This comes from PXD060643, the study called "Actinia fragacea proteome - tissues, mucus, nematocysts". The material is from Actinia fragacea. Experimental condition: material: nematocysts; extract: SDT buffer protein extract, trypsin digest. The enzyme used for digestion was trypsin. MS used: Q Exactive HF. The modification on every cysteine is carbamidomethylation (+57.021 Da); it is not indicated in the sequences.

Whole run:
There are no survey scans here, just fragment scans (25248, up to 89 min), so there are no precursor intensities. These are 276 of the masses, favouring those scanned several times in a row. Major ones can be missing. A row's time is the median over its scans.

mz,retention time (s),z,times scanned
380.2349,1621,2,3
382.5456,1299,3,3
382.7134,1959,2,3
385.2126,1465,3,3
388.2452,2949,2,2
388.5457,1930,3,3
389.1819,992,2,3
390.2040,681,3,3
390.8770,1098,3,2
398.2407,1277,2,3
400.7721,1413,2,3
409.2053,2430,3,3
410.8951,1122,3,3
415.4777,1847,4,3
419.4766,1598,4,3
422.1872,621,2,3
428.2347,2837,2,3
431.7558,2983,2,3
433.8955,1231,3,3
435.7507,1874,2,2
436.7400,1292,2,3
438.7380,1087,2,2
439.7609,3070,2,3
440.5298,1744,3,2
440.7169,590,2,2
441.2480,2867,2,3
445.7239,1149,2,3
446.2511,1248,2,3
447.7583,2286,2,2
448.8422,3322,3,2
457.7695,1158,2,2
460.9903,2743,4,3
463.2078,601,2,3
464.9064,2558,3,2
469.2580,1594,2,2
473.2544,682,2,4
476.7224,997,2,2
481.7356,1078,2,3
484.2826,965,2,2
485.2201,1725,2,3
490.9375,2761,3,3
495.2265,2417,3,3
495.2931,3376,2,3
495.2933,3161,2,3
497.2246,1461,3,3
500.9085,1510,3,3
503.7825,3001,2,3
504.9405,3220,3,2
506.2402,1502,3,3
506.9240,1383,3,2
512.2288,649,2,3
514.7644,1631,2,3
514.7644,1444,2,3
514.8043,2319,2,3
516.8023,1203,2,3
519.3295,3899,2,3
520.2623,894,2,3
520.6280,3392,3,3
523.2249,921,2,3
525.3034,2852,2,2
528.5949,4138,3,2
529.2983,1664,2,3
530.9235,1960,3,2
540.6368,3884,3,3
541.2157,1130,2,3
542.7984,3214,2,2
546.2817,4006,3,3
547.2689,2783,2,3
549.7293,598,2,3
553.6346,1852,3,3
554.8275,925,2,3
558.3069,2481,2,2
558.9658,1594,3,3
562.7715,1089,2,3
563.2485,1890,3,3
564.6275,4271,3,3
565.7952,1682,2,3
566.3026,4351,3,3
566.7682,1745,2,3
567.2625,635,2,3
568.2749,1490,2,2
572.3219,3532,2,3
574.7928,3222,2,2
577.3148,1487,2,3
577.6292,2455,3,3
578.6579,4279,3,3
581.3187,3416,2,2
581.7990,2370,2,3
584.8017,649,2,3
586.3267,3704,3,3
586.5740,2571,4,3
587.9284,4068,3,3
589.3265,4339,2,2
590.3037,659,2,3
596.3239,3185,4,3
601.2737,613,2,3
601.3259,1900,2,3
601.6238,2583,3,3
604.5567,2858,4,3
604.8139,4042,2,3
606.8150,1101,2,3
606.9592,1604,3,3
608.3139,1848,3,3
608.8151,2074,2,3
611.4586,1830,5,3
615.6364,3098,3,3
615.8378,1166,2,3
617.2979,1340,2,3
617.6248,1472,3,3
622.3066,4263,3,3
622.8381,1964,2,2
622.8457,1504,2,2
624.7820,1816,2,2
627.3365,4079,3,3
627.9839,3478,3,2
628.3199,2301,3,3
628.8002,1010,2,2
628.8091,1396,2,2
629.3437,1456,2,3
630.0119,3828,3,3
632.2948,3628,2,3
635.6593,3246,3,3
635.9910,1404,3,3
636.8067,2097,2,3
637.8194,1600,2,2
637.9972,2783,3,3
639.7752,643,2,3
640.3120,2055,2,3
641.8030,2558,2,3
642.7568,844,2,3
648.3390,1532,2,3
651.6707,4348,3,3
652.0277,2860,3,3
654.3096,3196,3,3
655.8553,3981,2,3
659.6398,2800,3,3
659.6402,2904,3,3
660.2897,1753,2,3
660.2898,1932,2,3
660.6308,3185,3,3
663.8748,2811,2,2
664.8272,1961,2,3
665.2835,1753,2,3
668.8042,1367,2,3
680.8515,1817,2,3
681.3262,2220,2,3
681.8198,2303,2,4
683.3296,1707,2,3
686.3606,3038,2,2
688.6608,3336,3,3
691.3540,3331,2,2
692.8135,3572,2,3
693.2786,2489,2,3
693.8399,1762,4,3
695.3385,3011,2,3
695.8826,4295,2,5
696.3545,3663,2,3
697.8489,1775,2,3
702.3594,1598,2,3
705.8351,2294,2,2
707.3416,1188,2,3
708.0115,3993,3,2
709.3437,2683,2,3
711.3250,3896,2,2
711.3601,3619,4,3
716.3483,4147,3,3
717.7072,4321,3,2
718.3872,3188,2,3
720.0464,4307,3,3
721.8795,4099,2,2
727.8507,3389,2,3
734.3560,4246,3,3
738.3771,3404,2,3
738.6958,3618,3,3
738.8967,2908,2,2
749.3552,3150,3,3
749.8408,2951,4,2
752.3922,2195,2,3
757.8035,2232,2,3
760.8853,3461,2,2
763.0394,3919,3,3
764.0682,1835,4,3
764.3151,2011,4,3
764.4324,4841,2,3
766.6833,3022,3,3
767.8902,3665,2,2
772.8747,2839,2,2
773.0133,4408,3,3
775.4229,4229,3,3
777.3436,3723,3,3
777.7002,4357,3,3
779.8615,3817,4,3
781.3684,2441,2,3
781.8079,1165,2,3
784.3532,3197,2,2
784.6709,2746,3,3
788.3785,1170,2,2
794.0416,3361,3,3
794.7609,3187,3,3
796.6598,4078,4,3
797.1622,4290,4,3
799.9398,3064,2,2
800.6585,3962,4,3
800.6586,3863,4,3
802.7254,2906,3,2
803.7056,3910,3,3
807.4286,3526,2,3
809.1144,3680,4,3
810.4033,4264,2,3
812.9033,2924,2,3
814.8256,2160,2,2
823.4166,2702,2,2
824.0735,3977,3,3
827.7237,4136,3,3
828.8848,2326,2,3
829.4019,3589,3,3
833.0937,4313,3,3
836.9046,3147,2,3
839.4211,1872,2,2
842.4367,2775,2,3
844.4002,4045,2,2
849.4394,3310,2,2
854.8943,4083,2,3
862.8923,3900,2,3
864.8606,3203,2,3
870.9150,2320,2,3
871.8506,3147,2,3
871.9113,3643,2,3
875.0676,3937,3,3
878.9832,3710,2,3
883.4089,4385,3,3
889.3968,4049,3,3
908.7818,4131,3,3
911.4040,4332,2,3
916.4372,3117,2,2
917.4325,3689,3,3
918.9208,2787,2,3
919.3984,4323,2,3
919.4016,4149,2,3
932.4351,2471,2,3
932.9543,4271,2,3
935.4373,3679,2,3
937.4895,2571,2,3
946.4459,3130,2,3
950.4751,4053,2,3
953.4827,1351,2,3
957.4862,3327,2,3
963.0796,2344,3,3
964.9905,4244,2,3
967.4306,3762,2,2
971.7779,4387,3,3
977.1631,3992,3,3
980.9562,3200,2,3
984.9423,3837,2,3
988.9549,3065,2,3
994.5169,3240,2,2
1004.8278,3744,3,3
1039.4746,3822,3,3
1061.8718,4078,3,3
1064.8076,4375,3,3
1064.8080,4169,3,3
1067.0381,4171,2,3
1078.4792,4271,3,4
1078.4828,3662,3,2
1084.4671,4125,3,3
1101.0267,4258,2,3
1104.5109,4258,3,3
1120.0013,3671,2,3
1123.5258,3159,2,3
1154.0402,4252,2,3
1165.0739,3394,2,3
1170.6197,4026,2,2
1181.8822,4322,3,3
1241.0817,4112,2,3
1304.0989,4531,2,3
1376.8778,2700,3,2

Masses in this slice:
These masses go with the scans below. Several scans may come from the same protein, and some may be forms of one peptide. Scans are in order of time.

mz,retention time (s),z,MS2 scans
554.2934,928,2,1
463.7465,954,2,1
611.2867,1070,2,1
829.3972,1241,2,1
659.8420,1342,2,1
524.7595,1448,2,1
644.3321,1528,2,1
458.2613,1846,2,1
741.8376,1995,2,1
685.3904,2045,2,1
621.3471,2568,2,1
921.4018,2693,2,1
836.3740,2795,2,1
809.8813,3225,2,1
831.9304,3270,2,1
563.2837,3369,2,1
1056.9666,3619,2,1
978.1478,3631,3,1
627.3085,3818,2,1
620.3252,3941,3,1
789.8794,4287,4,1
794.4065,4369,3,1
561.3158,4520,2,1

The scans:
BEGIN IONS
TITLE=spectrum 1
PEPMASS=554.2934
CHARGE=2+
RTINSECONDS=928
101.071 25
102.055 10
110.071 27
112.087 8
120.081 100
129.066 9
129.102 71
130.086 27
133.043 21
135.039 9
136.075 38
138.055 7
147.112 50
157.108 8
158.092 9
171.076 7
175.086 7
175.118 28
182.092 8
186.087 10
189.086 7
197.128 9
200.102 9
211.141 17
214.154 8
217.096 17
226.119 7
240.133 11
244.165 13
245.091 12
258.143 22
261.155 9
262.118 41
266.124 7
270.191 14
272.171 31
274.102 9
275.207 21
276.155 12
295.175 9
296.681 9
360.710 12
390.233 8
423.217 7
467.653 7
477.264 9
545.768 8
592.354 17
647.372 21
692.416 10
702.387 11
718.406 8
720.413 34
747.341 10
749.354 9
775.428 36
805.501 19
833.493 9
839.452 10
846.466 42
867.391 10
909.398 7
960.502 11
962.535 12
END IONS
Matches:
#1 FNAGAGLSDKK (prob. 99%)
From: Obg-like ATPase 1 (LOC116297917, A0A6P8I3M8, Actinia tenebrosa)
Interpreted peaks: 147.11 is y1+, 275.21 is y2+, 390.23 is y3+, 477.26 is y4+, 647.37 is y6+, 718.41 is y7+, 775.43 is y8+, 846.47 is y9+, 960.50 is y10+, 262.12 is b2+, 129.10 is y1-H2O+, 130.09 is y1-NH3+, 245.09 is b2-NH3+, 186.09 is internal GAG, 200.10 is internal AGA, 240.13 is internal GLS-H2O, 258.14 is internal GLS, 120.08 is immonium F
Probably mixed in: RLPPQQIEK/2 at m/z 554.83, with 270.19 is b2+, 276.16 is y2+, 592.35 is b5+, 720.41 is b6+, 833.49 is b7+, 962.54 is b8+

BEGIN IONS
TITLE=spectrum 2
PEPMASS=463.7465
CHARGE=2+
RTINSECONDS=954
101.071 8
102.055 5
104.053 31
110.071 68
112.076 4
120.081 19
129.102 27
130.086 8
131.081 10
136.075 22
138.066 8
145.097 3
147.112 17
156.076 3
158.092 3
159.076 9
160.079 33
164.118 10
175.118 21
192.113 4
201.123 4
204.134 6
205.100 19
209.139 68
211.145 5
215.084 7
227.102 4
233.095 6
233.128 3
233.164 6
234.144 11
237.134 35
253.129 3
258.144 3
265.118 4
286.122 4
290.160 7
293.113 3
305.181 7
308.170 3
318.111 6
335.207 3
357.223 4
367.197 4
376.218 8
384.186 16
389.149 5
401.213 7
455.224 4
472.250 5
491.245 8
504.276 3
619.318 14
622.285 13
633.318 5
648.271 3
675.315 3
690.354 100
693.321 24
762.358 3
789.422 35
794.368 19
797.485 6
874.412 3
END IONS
Matches:
#1 HVAFAPER (prob. 99%)
From: glutamate carboxypeptidase II (LOC116287417, A0A6P8HBS9, Actinia tenebrosa)
Interpreted peaks: 175.12 is y1+, 401.21 is y3+, 472.25 is y4+, 619.32 is y5+, 690.35 is y6+, 789.42 is y7+, 237.13 is b2+, 308.17 is b3+, 158.09 is y1-NH3+, 384.19 is y3-NH3+, 290.16 is b3-H2O+, 209.14 is a2+, 227.10 is internal PE, 102.06 is immonium E, 110.07 is immonium H, 120.08 is immonium F
Probably mixed in: MTAMDAASK/2 at m/z 463.21, with 147.11 is y1+, 233.10 is b2+, 234.14 is y2+, 305.18 is y3+, 376.22 is y4+, 491.25 is y5+, 622.29 is y6+, 693.32 is y7+, 794.37 is y8+

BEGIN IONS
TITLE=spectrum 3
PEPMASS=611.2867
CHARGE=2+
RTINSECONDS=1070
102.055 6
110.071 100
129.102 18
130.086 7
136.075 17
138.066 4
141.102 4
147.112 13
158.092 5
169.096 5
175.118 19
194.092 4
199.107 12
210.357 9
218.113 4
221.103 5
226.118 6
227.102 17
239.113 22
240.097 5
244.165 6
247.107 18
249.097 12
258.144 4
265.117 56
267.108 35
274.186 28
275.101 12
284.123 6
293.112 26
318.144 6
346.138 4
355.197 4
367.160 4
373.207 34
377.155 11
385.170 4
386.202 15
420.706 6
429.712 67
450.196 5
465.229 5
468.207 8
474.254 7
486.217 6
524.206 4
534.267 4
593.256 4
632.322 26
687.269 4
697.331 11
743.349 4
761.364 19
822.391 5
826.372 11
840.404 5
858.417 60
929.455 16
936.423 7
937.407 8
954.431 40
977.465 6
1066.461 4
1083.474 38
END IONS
Matches: unidentified

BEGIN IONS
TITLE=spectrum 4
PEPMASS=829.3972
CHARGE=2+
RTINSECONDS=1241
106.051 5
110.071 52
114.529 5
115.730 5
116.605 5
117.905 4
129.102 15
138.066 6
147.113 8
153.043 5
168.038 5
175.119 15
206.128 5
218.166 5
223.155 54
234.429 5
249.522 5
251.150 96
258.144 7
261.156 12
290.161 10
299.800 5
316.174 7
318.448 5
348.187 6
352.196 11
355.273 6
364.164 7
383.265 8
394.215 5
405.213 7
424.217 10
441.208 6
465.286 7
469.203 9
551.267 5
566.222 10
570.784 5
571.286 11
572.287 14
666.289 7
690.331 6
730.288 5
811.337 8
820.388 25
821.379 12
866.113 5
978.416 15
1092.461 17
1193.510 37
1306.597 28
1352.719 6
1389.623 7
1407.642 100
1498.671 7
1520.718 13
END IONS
Matches:
#1 HLTLTNCQCQQVR (prob. 99%)
From: Uncharacterized protein LOC116299189 (LOC116299189, A0A6P8ICU6, Actinia tenebrosa)
Interpreted peaks: 175.12 is y1+, 690.33 is y5+, 978.42 is y7+, 1092.46 is y8+, 1193.51 is y9+, 1306.60 is y10+, 1407.64 is y11+, 1520.72 is y12+, 251.15 is b2+, 352.20 is b3+, 465.29 is b4+, 1389.62 is y11-H2O+, 223.16 is a2+, 820.39 is prec-H2O++, 110.07 is immonium H

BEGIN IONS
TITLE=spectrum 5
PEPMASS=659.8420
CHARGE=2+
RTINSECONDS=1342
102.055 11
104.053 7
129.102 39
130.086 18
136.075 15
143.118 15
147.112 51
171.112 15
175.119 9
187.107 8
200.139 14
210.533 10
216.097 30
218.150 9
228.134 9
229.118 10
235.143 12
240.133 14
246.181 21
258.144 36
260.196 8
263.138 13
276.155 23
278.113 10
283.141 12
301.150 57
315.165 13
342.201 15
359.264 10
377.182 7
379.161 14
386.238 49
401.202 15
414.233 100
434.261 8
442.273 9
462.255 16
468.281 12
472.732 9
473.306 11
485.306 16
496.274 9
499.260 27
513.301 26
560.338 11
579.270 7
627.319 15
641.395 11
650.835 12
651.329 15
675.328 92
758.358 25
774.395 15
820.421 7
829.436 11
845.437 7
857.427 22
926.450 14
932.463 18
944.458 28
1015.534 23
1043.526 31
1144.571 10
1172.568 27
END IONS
Matches:
#1 RLNDQMVSVEK (prob. 99%)
From: glutamate carboxypeptidase II (LOC116287417, A0A6P8HBS9, Actinia tenebrosa)
Interpreted peaks: 147.11 is y1+, 276.16 is y2+, 462.26 is y4+, 820.42 is y7+, 499.26 is b4+, 627.32 is b5+, 758.36 is b6+, 857.43 is b7+, 944.46 is b8+, 472.73 is b8++, 1043.53 is b9+, 1172.57 is b10+, 129.10 is y1-H2O+, 130.09 is y1-NH3+, 258.14 is y2-H2O+, 1144.57 is y10-H2O+, 926.45 is b8-H2O+, 829.44 is a7+, 1015.53 is a9+, 650.84 is prec-H2O++, 651.33 is prec-NH3++, 102.06 is immonium E, 104.05 is immonium M

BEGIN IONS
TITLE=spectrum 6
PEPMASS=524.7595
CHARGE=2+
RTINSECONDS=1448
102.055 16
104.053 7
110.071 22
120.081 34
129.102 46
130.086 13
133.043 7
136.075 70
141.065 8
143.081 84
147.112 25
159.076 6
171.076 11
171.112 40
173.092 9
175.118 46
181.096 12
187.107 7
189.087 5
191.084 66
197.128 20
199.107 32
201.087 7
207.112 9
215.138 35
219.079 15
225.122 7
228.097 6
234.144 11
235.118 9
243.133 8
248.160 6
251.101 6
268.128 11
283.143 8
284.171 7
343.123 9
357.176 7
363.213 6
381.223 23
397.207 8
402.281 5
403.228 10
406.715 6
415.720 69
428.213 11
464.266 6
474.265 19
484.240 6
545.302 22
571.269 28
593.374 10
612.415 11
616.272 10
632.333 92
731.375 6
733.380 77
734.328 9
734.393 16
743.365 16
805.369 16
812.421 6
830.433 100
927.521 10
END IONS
Matches:
#1 SMPTSAAIDR (prob. 99%)
From: phosphoglucomutase (alpha-D-glucose-1,6-bisphosphate-dependent) (LOC116307973, A0A6P8J8R7, Actinia tenebrosa)
Interpreted peaks: 175.12 is y1+, 403.23 is y3+, 474.27 is y4+, 545.30 is y5+, 632.33 is y6+, 733.38 is y7+, 830.43 is y8+, 415.72 is y8++, 219.08 is b2+, 812.42 is y8-H2O+, 406.72 is y8-H2O++, 191.08 is a2+, 357.18 is internal PTSA, 428.21 is internal PTSAA, 104.05 is immonium M

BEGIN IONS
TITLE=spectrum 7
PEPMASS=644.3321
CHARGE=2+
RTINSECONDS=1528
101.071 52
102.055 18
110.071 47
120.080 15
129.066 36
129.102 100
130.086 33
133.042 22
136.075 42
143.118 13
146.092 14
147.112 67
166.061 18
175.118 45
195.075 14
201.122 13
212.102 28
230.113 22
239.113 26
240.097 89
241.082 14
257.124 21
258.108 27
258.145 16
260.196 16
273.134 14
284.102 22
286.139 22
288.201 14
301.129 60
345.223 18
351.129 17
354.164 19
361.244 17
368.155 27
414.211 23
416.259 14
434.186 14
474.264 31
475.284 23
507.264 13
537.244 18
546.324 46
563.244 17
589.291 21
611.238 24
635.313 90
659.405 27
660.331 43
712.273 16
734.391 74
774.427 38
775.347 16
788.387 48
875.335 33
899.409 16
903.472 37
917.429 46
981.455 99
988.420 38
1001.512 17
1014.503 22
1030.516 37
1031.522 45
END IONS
Matches:
#1 QQQEDIANTIK (prob. 99%)
From: a variant or close relative of Tripartite motif-containing protein 3-like isoform X1 (LOC116298170, A0A6P8I3I9, Actinia tenebrosa)
Interpreted peaks: 147.11 is y1+, 260.20 is y2+, 361.24 is y3+, 475.28 is y4+, 546.32 is y5+, 659.41 is y6+, 774.43 is y7+, 903.47 is y8+, 1031.52 is y9+, 257.12 is b2+, 129.10 is y1-H2O+, 130.09 is y1-NH3+, 1014.50 is y9-NH3+, 507.26 is y9-H2O++, 239.11 is b2-H2O+, 240.10 is b2-NH3+, 368.16 is b3-NH3+, 611.24 is b5-H2O+, 101.07 is a1+, 102.06 is immonium E

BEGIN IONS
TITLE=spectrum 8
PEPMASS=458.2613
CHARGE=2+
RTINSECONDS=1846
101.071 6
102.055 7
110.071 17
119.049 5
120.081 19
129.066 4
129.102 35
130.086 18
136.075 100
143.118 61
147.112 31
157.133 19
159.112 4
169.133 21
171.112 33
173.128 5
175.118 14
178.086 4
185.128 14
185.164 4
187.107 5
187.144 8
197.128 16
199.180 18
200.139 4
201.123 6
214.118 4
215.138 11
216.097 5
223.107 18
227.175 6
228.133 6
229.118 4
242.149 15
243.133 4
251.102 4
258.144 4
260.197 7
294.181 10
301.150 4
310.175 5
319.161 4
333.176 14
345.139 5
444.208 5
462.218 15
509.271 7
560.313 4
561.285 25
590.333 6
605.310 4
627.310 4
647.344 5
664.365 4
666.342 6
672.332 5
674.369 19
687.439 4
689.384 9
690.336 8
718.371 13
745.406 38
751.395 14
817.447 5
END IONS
Matches:
#1 GLALVEGEK (prob. 99%)
From: Tripartite motif-containing protein 3-like isoform X1 (LOC116298170, A0A6P8I3I9, Actinia tenebrosa)
Interpreted peaks: 147.11 is y1+, 333.18 is y3+, 462.22 is y4+, 561.29 is y5+, 674.37 is y6+, 745.41 is y7+, 171.11 is b2+, 242.15 is b3+, 129.10 is y1-H2O+, 130.09 is y1-NH3+, 258.14 is y2-H2O+, 444.21 is y4-H2O+, 751.40 is b8-H2O+, 143.12 is a2+, 102.06 is immonium E

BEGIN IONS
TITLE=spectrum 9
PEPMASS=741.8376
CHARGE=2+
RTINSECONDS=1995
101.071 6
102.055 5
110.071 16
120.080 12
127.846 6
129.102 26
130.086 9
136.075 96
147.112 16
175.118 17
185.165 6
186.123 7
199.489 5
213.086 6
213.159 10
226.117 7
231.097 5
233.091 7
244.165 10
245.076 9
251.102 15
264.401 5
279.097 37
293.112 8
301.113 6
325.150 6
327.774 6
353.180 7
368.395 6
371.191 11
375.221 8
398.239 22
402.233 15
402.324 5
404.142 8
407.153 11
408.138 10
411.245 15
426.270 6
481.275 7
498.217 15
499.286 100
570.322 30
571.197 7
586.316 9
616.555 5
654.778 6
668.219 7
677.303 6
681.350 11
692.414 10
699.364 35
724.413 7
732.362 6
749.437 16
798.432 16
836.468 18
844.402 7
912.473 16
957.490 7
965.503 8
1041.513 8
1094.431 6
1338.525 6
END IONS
Matches:
#1 YDYENVEAPPASK (prob. 99%)
From: phosphoglucomutase (alpha-D-glucose-1,6-bisphosphate-dependent) (LOC116307973, A0A6P8J8R7, Actinia tenebrosa)
Interpreted peaks: 147.11 is y1+, 402.23 is y4+, 499.29 is y5+, 570.32 is y6+, 699.36 is y7+, 798.43 is y8+, 912.47 is y9+, 1041.51 is y10+, 279.10 is b2+, 571.20 is b4+, 129.10 is y1-H2O+, 130.09 is y1-NH3+, 481.28 is y5-H2O+, 681.35 is y7-H2O+, 668.22 is b5-NH3+, 251.10 is a2+, 293.11 is internal YE, 353.18 is internal PPAS, 407.15 is internal YEN, 408.14 is internal DYE, 102.06 is immonium E, 136.08 is immonium Y

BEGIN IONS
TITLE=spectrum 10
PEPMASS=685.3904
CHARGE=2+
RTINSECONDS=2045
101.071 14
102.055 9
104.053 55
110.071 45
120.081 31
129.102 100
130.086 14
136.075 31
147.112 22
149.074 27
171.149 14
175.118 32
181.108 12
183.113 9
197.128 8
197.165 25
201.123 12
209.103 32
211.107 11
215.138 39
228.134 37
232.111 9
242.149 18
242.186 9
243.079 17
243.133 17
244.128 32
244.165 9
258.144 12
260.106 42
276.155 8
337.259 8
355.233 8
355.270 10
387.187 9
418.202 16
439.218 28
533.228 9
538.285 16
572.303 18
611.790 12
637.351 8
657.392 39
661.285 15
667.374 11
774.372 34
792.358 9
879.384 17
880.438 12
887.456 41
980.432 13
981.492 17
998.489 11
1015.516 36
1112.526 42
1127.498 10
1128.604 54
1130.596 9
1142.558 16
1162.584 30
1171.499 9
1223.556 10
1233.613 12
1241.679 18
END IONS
Matches:
#1 KIIQILQDNER (prob. 99%)
From: Tripartite motif-containing protein 3-like isoform X1 (LOC116298170, A0A6P8I3I9, Actinia tenebrosa)
Interpreted peaks: 175.12 is y1+, 418.20 is y3+, 533.23 is y4+, 661.29 is y5+, 774.37 is y6+, 887.46 is y7+, 1015.52 is y8+, 1128.60 is y9+, 1241.68 is y10+, 242.19 is b2+, 355.27 is b3+, 998.49 is y8-NH3+, 337.26 is b3-H2O+, 355.23 is internal IIQ, 101.07 is immonium Q, 102.06 is immonium E
Probably mixed in: MQMTNEVVYEK/2 at m/z 686.32, with 147.11 is y1+, 260.11 is b2+, 276.16 is y2+, 439.22 is y3+, 538.29 is y4+, 637.35 is y5+, 880.44 is y7+, 981.49 is y8+, 1112.53 is y9+

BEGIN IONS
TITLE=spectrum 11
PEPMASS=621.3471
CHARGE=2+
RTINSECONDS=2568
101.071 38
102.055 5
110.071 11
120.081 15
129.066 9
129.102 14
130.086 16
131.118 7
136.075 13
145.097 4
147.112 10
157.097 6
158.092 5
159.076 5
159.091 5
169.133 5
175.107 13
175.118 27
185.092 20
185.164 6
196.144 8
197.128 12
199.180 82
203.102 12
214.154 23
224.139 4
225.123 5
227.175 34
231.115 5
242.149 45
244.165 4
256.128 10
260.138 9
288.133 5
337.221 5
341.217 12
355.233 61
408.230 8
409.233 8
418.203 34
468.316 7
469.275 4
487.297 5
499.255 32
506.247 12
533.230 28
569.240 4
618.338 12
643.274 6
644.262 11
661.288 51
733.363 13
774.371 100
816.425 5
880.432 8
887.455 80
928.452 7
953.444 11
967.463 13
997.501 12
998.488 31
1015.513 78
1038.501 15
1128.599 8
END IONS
Compared with scan 10, the neutral mass is about 128.09 Da lighter. Recurring here: scan 10's y1+, y3+, y4+, y5+, y6+, y7+, y8+ and y9+.
Matches:
#1 IIQILQDNER (prob. 99%)
From: Tripartite motif-containing protein 3-like isoform X1 (LOC116298170, A0A6P8I3I9, Actinia tenebrosa)
Interpreted peaks: 175.12 is y1+, 418.20 is y3+, 533.23 is y4+, 661.29 is y5+, 774.37 is y6+, 887.46 is y7+, 1015.51 is y8+, 1128.60 is y9+, 227.18 is b2+, 355.23 is b3+, 468.32 is b4+, 158.09 is y1-NH3+, 643.27 is y5-H2O+, 644.26 is y5-NH3+, 997.50 is y8-H2O+, 998.49 is y8-NH3+, 499.26 is y8-H2O++, 337.22 is b3-H2O+, 199.18 is a2+, 214.15 is internal IQ-CO, 242.15 is internal IQ, 101.07 is immonium Q, 102.06 is immonium E

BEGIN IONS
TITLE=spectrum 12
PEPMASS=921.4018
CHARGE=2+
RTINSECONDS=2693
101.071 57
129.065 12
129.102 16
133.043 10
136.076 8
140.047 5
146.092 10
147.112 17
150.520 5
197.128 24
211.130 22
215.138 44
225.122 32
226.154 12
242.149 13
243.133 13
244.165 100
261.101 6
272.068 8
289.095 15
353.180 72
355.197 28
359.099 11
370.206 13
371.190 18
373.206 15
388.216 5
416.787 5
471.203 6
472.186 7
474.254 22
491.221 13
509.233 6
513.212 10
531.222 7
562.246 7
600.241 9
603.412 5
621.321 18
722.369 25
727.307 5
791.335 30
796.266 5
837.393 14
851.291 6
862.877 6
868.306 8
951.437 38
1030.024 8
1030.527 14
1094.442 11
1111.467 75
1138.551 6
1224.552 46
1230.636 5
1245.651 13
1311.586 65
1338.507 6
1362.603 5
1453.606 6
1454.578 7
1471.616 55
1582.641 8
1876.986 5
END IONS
Matches:
#1 ELQCSLCNDTFTEPK (prob. 99%)
From: Tripartite motif-containing protein 3-like isoform X1 (LOC116298170, A0A6P8I3I9, Actinia tenebrosa)
Interpreted peaks: 147.11 is y1+, 244.17 is y2+, 373.21 is y3+, 474.25 is y4+, 621.32 is y5+, 722.37 is y6+, 837.39 is y7+, 951.44 is y8+, 1111.47 is y9+, 1224.55 is y10+, 1311.59 is y11+, 1471.62 is y12+, 243.13 is b2+, 371.19 is b3+, 531.22 is b4+, 129.10 is y1-H2O+, 226.15 is y2-H2O+, 355.20 is y3-H2O+, 1094.44 is y9-NH3+, 1453.61 is y12-H2O+, 1454.58 is y12-NH3+, 727.31 is y12-H2O++, 1582.64 is y13-NH3+, 791.34 is y13-H2O++, 225.12 is b2-H2O+, 353.18 is b3-H2O+, 513.21 is b4-H2O+, 600.24 is b5-H2O+, 215.14 is a2+, 242.15 is internal LQ, 261.10 is internal QC-CO, 289.10 is internal QC, 101.07 is immonium Q, 133.04 is immonium C(cam)

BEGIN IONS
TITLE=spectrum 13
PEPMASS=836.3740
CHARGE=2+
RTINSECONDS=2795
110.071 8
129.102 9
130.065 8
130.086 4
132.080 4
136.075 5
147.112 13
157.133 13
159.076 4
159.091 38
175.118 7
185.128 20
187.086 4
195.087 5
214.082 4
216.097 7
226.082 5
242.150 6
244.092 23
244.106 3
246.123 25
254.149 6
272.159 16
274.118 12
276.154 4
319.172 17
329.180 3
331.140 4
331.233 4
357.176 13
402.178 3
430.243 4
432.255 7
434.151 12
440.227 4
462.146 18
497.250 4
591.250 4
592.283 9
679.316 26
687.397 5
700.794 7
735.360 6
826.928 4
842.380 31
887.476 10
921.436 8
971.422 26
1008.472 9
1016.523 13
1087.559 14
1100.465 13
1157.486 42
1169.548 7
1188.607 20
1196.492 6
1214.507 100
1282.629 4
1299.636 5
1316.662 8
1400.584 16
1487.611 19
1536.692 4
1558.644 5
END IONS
Matches:
#1 IASWGGEEYSCIGSR (prob. 99%)
From: glutamate carboxypeptidase II (LOC116287417, A0A6P8HBS9, Actinia tenebrosa)
Interpreted peaks: 175.12 is y1+, 319.17 is y3+, 432.26 is y4+, 592.28 is y5+, 679.32 is y6+, 842.38 is y7+, 971.42 is y8+, 1100.47 is y9+, 1157.49 is y10+, 1214.51 is y11+, 1400.58 is y12+, 700.79 is y12++, 1487.61 is y13+, 1558.64 is y14+, 185.13 is b2+, 272.16 is b3+, 1196.49 is y11-H2O+, 254.15 is b3-H2O+, 440.23 is b4-H2O+, 497.25 is b5-H2O+, 157.13 is a2+, 159.08 is internal AS, 226.08 is internal GGE-H2O, 244.09 is internal GGE, 244.11 is internal WG, 246.12 is internal SW-CO, 274.12 is internal SW, 331.14 is internal SWG, 402.18 is internal ASWG, 136.08 is immonium Y, 159.09 is immonium W

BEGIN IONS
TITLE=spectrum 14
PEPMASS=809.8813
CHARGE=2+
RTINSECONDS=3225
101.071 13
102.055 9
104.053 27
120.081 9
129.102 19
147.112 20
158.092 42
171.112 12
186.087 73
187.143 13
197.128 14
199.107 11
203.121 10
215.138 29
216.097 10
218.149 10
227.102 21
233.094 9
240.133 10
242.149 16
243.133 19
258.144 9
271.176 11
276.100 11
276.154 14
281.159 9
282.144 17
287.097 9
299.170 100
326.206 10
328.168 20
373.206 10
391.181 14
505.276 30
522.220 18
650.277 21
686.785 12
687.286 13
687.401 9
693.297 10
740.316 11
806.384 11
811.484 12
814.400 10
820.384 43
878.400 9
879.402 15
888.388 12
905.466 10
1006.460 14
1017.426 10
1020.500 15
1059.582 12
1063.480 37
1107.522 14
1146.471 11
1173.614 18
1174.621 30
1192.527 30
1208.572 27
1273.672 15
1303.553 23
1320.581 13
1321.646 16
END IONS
Matches:
#1 NALQEGWGIQMDEK (prob. 99%)
From: monoamine oxidase (LOC116294613, A0A6P8HP11, Actinia tenebrosa)
Interpreted peaks: 147.11 is y1+, 276.15 is y2+, 391.18 is y3+, 522.22 is y4+, 650.28 is y5+, 820.38 is y7+, 1006.46 is y8+, 1063.48 is y9+, 1192.53 is y10+, 1320.58 is y11+, 186.09 is b2+, 299.17 is b3+, 129.10 is y1-H2O+, 258.14 is y2-H2O+, 1303.55 is y11-NH3+, 281.16 is b3-H2O+, 282.14 is b3-NH3+, 158.09 is a2+, 271.18 is a3+, 171.11 is internal GI, 242.15 is internal LQ, 101.07 is immonium Q, 102.06 is immonium E, 104.05 is immonium M

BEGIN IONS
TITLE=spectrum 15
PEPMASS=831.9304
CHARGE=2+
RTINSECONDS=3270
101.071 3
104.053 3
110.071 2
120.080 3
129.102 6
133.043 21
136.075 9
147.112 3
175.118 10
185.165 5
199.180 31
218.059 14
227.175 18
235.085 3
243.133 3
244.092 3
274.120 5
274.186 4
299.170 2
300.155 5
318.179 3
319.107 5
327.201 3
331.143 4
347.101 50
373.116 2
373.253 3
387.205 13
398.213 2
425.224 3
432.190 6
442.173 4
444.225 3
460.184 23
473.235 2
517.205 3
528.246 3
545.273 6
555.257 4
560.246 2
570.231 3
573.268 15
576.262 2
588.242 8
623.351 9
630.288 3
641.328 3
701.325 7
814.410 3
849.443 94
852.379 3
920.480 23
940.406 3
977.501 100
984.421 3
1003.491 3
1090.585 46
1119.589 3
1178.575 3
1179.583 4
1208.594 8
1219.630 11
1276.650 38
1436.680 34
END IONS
Matches:
#1 IICGELGAPESYVVR (prob. 99%)
From: phosphoglucomutase (alpha-D-glucose-1,6-bisphosphate-dependent) (LOC116307973, A0A6P8J8R7, Actinia tenebrosa)
Interpreted peaks: 175.12 is y1+, 274.19 is y2+, 373.25 is y3+, 623.35 is y5+, 849.44 is y7+, 425.22 is y7++, 920.48 is y8+, 977.50 is y9+, 1090.59 is y10+, 1219.63 is y11+, 1276.65 is y12+, 1436.68 is y13+, 227.18 is b2+, 387.21 is b3+, 444.23 is b4+, 573.27 is b5+, 814.41 is b8+, 555.26 is b5-H2O+, 199.18 is a2+, 545.27 is a5+, 218.06 is internal CG, 243.13 is internal EL, 274.12 is internal IC, 300.16 is internal GEL, 331.14 is internal ICG, 347.10 is internal CGE, 460.18 is internal ICGE, 576.26 is internal PESYV, 133.04 is immonium C(cam), 136.08 is immonium Y

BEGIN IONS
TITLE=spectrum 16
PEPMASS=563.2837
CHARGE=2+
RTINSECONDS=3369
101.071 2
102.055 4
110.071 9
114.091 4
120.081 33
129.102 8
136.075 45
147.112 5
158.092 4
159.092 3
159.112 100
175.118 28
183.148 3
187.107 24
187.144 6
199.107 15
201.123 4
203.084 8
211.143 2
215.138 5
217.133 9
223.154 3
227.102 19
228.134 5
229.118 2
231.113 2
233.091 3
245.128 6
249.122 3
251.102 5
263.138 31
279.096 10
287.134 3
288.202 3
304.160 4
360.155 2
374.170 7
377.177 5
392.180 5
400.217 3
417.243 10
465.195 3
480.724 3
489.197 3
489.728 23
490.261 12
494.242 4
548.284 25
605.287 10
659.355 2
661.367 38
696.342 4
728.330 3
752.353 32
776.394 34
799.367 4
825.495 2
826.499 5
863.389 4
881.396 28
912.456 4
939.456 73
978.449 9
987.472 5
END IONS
Matches:
#1 SVYDIMLER (prob. 99%)
From: glutamate carboxypeptidase II (LOC116287417, A0A6P8HBS9, Actinia tenebrosa)
Interpreted peaks: 175.12 is y1+, 304.16 is y2+, 417.24 is y3+, 548.28 is y4+, 661.37 is y5+, 776.39 is y6+, 939.46 is y7+, 187.11 is b2+, 465.20 is b4+, 158.09 is y1-NH3+, 287.13 is y2-NH3+, 400.22 is y3-NH3+, 159.11 is a2+, 201.12 is internal DI-CO, 229.12 is internal DI, 251.10 is internal YD-CO, 263.14 is internal VY, 279.10 is internal YD, 360.16 is internal DIM, 374.17 is internal MLE, 392.18 is internal YDI, 102.06 is immonium E, 136.08 is immonium Y

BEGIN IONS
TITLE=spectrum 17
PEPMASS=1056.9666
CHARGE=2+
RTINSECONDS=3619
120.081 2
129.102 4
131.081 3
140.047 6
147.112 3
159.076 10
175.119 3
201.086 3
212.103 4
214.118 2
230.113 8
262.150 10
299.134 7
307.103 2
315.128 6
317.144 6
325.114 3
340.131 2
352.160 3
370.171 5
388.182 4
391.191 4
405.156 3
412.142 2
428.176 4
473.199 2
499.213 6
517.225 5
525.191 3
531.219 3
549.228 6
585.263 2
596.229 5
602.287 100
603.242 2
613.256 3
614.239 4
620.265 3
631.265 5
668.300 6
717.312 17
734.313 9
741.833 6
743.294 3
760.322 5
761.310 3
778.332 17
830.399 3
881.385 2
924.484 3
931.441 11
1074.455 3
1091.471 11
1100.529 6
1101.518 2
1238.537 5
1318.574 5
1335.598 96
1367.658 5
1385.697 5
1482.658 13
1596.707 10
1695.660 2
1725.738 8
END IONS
Matches:
#1 SAASAENFPFCTIDPNESR (prob. 99%)
From: Obg-like ATPase 1 (LOC116297917, A0A6P8I3M8, Actinia tenebrosa)
Interpreted peaks: 175.12 is y1+, 262.15 is y2+, 391.19 is y3+, 602.29 is y5+, 717.31 is y6+, 830.40 is y7+, 931.44 is y8+, 1091.47 is y9+, 1238.54 is y10+, 1335.60 is y11+, 668.30 is y11++, 1482.66 is y12+, 741.83 is y12++, 1596.71 is y13+, 1725.74 is y14+, 159.08 is b2+, 230.11 is b3+, 317.14 is b4+, 388.18 is b5+, 517.23 is b6+, 631.27 is b7+, 778.33 is b8+, 585.26 is y5-NH3+, 1074.46 is y9-NH3+, 1318.57 is y11-NH3+, 212.10 is b3-H2O+, 299.13 is b4-H2O+, 370.17 is b5-H2O+, 499.21 is b6-H2O+, 613.26 is b7-H2O+, 614.24 is b7-NH3+, 760.32 is b8-H2O+, 761.31 is b8-NH3+, 131.08 is a2+, 201.09 is internal AE, 315.13 is internal AEN, 405.16 is internal PFC, 428.18 is internal PNES, 734.31 is internal PFCTID, 120.08 is immonium F

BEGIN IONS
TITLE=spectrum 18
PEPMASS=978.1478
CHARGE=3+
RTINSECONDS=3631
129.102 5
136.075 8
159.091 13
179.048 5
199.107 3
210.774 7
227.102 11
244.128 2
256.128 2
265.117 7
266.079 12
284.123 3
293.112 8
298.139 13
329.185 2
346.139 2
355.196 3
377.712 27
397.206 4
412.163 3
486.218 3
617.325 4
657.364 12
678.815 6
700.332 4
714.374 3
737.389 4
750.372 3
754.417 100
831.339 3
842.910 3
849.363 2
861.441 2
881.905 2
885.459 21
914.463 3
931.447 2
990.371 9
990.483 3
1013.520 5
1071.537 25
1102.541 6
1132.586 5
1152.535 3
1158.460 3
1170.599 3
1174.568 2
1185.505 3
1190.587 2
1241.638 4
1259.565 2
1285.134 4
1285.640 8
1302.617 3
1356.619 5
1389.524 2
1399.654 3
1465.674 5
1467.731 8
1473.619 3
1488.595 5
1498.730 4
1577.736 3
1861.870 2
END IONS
Matches: no peptide assigned

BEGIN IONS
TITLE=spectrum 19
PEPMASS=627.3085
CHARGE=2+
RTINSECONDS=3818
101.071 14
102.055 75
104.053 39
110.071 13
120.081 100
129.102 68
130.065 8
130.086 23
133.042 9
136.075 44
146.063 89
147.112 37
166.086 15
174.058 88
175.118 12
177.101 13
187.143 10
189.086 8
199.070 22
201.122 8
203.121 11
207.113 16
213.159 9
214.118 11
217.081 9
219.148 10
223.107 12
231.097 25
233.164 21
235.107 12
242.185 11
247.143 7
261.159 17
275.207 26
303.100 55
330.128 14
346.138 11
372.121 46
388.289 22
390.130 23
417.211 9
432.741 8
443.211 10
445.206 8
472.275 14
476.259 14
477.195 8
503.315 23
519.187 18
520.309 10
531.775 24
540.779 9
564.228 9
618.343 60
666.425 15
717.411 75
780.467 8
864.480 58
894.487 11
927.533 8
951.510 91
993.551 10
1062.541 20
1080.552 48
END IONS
Matches:
#1 [Acetyl]-MESFVDDLKK (prob. 99%)
From: a variant or close relative of Tripartite motif-containing protein 3-like isoform X1 (LOC116298170, A0A6P8I3I9, Actinia tenebrosa)
Interpreted peaks: 147.11 is y1+, 275.21 is y2+, 388.29 is y3+, 503.32 is y4+, 618.34 is y5+, 717.41 is y6+, 864.48 is y7+, 432.74 is y7++, 951.51 is y8+, 476.26 is y8++, 1080.55 is y9+, 540.78 is y9++, 174.06 is b1+, 303.10 is b2+, 390.13 is b3+, 129.10 is y1-H2O+, 130.09 is y1-NH3+, 1062.54 is y9-H2O+, 531.78 is y9-H2O++, 372.12 is b3-H2O+, 519.19 is b4-H2O+, 146.06 is a1+, 189.09 is internal ES-CO, 199.07 is internal ES-H2O, 207.11 is internal SF-CO, 217.08 is internal ES, 219.15 is internal FV-CO, 235.11 is internal SF, 242.19 is internal LK, 247.14 is internal FV, 330.13 is internal VDD, 443.21 is internal VDDL, 477.20 is internal FVDD, 102.06 is immonium E, 104.05 is immonium M, 120.08 is immonium F

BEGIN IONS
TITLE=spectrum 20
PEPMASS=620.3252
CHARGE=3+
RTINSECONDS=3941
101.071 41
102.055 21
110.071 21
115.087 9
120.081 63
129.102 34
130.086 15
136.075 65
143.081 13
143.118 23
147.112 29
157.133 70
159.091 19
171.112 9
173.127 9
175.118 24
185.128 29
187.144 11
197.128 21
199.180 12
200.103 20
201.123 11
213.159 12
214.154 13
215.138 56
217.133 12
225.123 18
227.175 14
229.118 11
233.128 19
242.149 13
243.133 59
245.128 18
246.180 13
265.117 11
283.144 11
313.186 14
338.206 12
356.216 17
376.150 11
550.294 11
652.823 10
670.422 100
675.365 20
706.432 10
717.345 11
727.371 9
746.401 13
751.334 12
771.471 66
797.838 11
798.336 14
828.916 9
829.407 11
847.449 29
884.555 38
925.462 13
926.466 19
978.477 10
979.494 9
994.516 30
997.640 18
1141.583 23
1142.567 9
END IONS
Matches:
#1 ALQLEYFFTAGKDEVK (prob. 99%)
From: Obg-like ATPase 1 (LOC116297917, A0A6P8I3M8, Actinia tenebrosa)
Interpreted peaks: 147.11 is y1+, 246.18 is y2+, 675.37 is y6+, 746.40 is y7+, 847.45 is y8+, 994.52 is y9+, 1141.58 is y10+, 652.82 is y11++, 717.35 is y12++, 185.13 is b2+, 313.19 is b3+, 129.10 is y1-H2O+, 130.09 is y1-NH3+, 828.92 is y14-H2O++, 829.41 is y14-NH3++, 157.13 is a2+, 101.07 is immonium Q, 102.06 is immonium E, 120.08 is immonium F, 136.08 is immonium Y
Probably mixed in: ELLLTPVVISR/2 at m/z 620.39, with 175.12 is y1+, 243.13 is b2+, 356.22 is b3+, 670.42 is y6+, 771.47 is y7+, 884.56 is y8+, 997.64 is y9+

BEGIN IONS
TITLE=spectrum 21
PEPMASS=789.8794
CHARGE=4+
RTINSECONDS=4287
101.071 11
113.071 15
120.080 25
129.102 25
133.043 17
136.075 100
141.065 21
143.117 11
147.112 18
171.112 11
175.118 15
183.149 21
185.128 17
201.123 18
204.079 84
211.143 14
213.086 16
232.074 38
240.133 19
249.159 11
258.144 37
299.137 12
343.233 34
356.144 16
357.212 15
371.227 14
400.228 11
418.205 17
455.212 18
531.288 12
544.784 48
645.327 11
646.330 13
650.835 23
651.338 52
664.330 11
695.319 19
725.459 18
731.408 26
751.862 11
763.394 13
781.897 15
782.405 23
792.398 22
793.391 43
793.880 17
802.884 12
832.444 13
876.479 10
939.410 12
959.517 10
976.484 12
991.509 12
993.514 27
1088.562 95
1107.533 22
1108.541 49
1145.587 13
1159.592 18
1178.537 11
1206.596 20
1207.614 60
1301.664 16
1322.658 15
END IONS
Matches:
#1 CAPLEDFGGLHPDPNLTYAPDLVEEMKK (prob. 90%)
From: phosphoglucomutase (alpha-D-glucose-1,6-bisphosphate-dependent) (LOC116307973, A0A6P8J8R7, Actinia tenebrosa)
Interpreted peaks: 147.11 is y1+, 664.33 is y5+, 763.39 is y6+, 876.48 is y7+, 991.51 is y8+, 1088.56 is y9+, 544.78 is y9++, 1159.59 is y10+, 1322.66 is y11+, 232.07 is b2+, 129.10 is y1-H2O+, 133.04 is a1+, 204.08 is a2+, 455.21 is internal PLED, 120.08 is immonium F, 136.08 is immonium Y

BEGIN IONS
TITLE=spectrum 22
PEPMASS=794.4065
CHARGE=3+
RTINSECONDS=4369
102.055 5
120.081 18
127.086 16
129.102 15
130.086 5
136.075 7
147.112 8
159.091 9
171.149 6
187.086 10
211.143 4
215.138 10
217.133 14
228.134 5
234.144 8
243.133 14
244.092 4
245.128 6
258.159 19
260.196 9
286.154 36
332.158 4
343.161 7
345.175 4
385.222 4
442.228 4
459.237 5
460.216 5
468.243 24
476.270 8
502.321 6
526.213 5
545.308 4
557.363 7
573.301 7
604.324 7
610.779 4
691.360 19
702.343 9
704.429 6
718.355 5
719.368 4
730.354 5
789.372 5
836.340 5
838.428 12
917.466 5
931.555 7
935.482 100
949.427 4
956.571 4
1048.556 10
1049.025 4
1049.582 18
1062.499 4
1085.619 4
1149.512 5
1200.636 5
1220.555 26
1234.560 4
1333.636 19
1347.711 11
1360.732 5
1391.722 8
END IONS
Matches:
#1 VWVDDYDKGAAIIPFSGALESK (prob. 99%)
From: Obg-like ATPase 1 (LOC116297917, A0A6P8I3M8, Actinia tenebrosa)
Interpreted peaks: 147.11 is y1+, 234.14 is y2+, 476.27 is y4+, 604.32 is y6+, 691.36 is y7+, 838.43 is y8+, 935.48 is y9+, 468.24 is y9++, 1048.56 is y10+, 1360.73 is y14+, 286.15 is b2+, 385.22 is b3+, 1149.51 is b10+, 1220.56 is b11+, 610.78 is b11++, 1333.64 is b12+, 129.10 is y1-H2O+, 130.09 is y1-NH3+, 345.18 is y3-H2O+, 917.47 is y9-H2O+, 258.16 is a2+, 211.14 is internal IP, 215.14 is internal LE-CO, 217.13 is internal PF-CO, 243.13 is internal LE, 245.13 is internal PF, 332.16 is internal PFS, 460.22 is internal PFSGA, 573.30 is internal PFSGAL, 102.06 is immonium E, 120.08 is immonium F, 136.08 is immonium Y, 159.09 is immonium W

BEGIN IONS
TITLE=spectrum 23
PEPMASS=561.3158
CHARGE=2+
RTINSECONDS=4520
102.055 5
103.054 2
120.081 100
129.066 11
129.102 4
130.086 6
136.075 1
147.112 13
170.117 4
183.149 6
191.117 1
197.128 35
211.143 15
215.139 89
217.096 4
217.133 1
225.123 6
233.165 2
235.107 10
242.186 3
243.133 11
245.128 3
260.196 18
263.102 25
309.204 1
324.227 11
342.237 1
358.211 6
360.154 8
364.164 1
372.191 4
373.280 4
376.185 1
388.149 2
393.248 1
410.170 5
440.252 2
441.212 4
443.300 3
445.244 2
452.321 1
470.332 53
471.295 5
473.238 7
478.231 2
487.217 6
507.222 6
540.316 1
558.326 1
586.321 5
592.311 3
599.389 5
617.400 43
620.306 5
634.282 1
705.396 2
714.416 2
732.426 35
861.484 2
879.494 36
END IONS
Matches:
#1 EIFDFPLLK (prob. 99%)
From: phosphoglucomutase (alpha-D-glucose-1,6-bisphosphate-dependent) (LOC116307973, A0A6P8J8R7, Actinia tenebrosa)
Interpreted peaks: 147.11 is y1+, 260.20 is y2+, 373.28 is y3+, 470.33 is y4+, 617.40 is y5+, 309.20 is y5++, 732.43 is y6+, 879.49 is y7+, 440.25 is y7++, 243.13 is b2+, 129.10 is y1-H2O+, 130.09 is y1-NH3+, 242.19 is y2-H2O+, 452.32 is y4-H2O+, 714.42 is y6-H2O+, 861.48 is y7-H2O+, 225.12 is b2-H2O+, 372.19 is b3-H2O+, 487.22 is b4-H2O+, 634.28 is b5-H2O+, 102.06 is a1+, 215.14 is a2+, 183.15 is internal PL-CO, 211.14 is internal PL, 217.13 is internal FP-CO, 235.11 is internal FD-CO, 245.13 is internal FP, 263.10 is internal FD, 324.23 is internal PLL, 358.21 is internal FPL, 360.15 is internal DFP, 376.19 is internal IFD, 410.17 is internal FDF, 471.30 is internal FPLL, 473.24 is internal DFPL, 507.22 is internal FDFP, 120.08 is immonium F

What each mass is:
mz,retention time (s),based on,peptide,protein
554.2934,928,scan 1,FNAGAGLSDKK,Obg-like ATPase 1 (A0A6P8I3M8)
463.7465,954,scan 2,HVAFAPER,glutamate carboxypeptidase II (A0A6P8HBS9)
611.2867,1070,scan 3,no label,-
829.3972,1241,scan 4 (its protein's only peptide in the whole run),HLTLTNCQCQQVR,Uncharacterized protein LOC116299189 (A0A6P8ICU6) (rests on one peptide)
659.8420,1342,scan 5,RLNDQMVSVEK,glutamate carboxypeptidase II (A0A6P8HBS9)
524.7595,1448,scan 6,SMPTSAAIDR,"phosphoglucomutase (alpha-D-glucose-1,6-bisphosphate-dependent) (A0A6P8J8R7)"
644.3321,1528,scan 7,QQQEDIANTIK,a variant or close relative of Tripartite motif-containing protein 3-like isoform X1 (A0A6P8I3I9)
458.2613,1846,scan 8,GLALVEGEK,Tripartite motif-containing protein 3-like isoform X1 (A0A6P8I3I9)
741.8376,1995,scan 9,YDYENVEAPPASK,"phosphoglucomutase (alpha-D-glucose-1,6-bisphosphate-dependent) (A0A6P8J8R7)"
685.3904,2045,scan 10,KIIQILQDNER,Tripartite motif-containing protein 3-like isoform X1 (A0A6P8I3I9)
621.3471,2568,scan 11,IIQILQDNER,Tripartite motif-containing protein 3-like isoform X1 (A0A6P8I3I9)
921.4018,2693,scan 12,ELQCSLCNDTFTEPK,Tripartite motif-containing protein 3-like isoform X1 (A0A6P8I3I9)
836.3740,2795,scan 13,IASWGGEEYSCIGSR,glutamate carboxypeptidase II (A0A6P8HBS9)
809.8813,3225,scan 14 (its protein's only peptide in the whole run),NALQEGWGIQMDEK,monoamine oxidase (A0A6P8HP11) (rests on one peptide)
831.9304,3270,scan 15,IICGELGAPESYVVR,"phosphoglucomutase (alpha-D-glucose-1,6-bisphosphate-dependent) (A0A6P8J8R7)"
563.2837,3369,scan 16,SVYDIMLER,glutamate carboxypeptidase II (A0A6P8HBS9)
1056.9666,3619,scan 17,SAASAENFPFCTIDPNESR,Obg-like ATPase 1 (A0A6P8I3M8)
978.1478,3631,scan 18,no label,-
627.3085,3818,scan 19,[Acetyl]-MESFVDDLKK,a variant or close relative of Tripartite motif-containing protein 3-like isoform X1 (A0A6P8I3I9)
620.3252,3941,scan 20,ALQLEYFFTAGKDEVK,Obg-like ATPase 1 (A0A6P8I3M8)
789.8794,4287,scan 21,CAPLEDFGGLHPDPNLTYAPDLVEEMKK,"phosphoglucomutase (alpha-D-glucose-1,6-bisphosphate-dependent) (A0A6P8J8R7)"
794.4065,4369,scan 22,VWVDDYDKGAAIIPFSGALESK,Obg-like ATPase 1 (A0A6P8I3M8)
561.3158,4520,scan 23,EIFDFPLLK,"phosphoglucomutase (alpha-D-glucose-1,6-bisphosphate-dependent) (A0A6P8J8R7)"

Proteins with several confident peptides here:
- Scans 1, 17, 20 and 22: 4 peptides of Obg-like ATPase 1 (LOC116297917, A0A6P8I3M8, Actinia tenebrosa). These scans cover residues 72-90, 278-299, 331-346 and 416-426 of its 429 residues.
- Scans 2, 5, 13 and 16: 4 peptides of glutamate carboxypeptidase II (LOC116287417, A0A6P8HBS9, Actinia tenebrosa). These scans cover residues 432-446, 506-514, 678-688 and 704-711 of its 769 residues.
- Scans 6, 9, 15, 21 and 23: 5 peptides of phosphoglucomutase (alpha-D-glucose-1,6-bisphosphate-dependent) (LOC116307973, A0A6P8J8R7, Actinia tenebrosa). These scans cover residues 198-206, 236-278, 334-343 and 428-440 of its 566 residues.
- Scans 7, 8, 10, 11, 12 and 19: 6 peptides of Tripartite motif-containing protein 3-like isoform X1 (LOC116298170, A0A6P8I3I9, Actinia tenebrosa) or of its close relatives.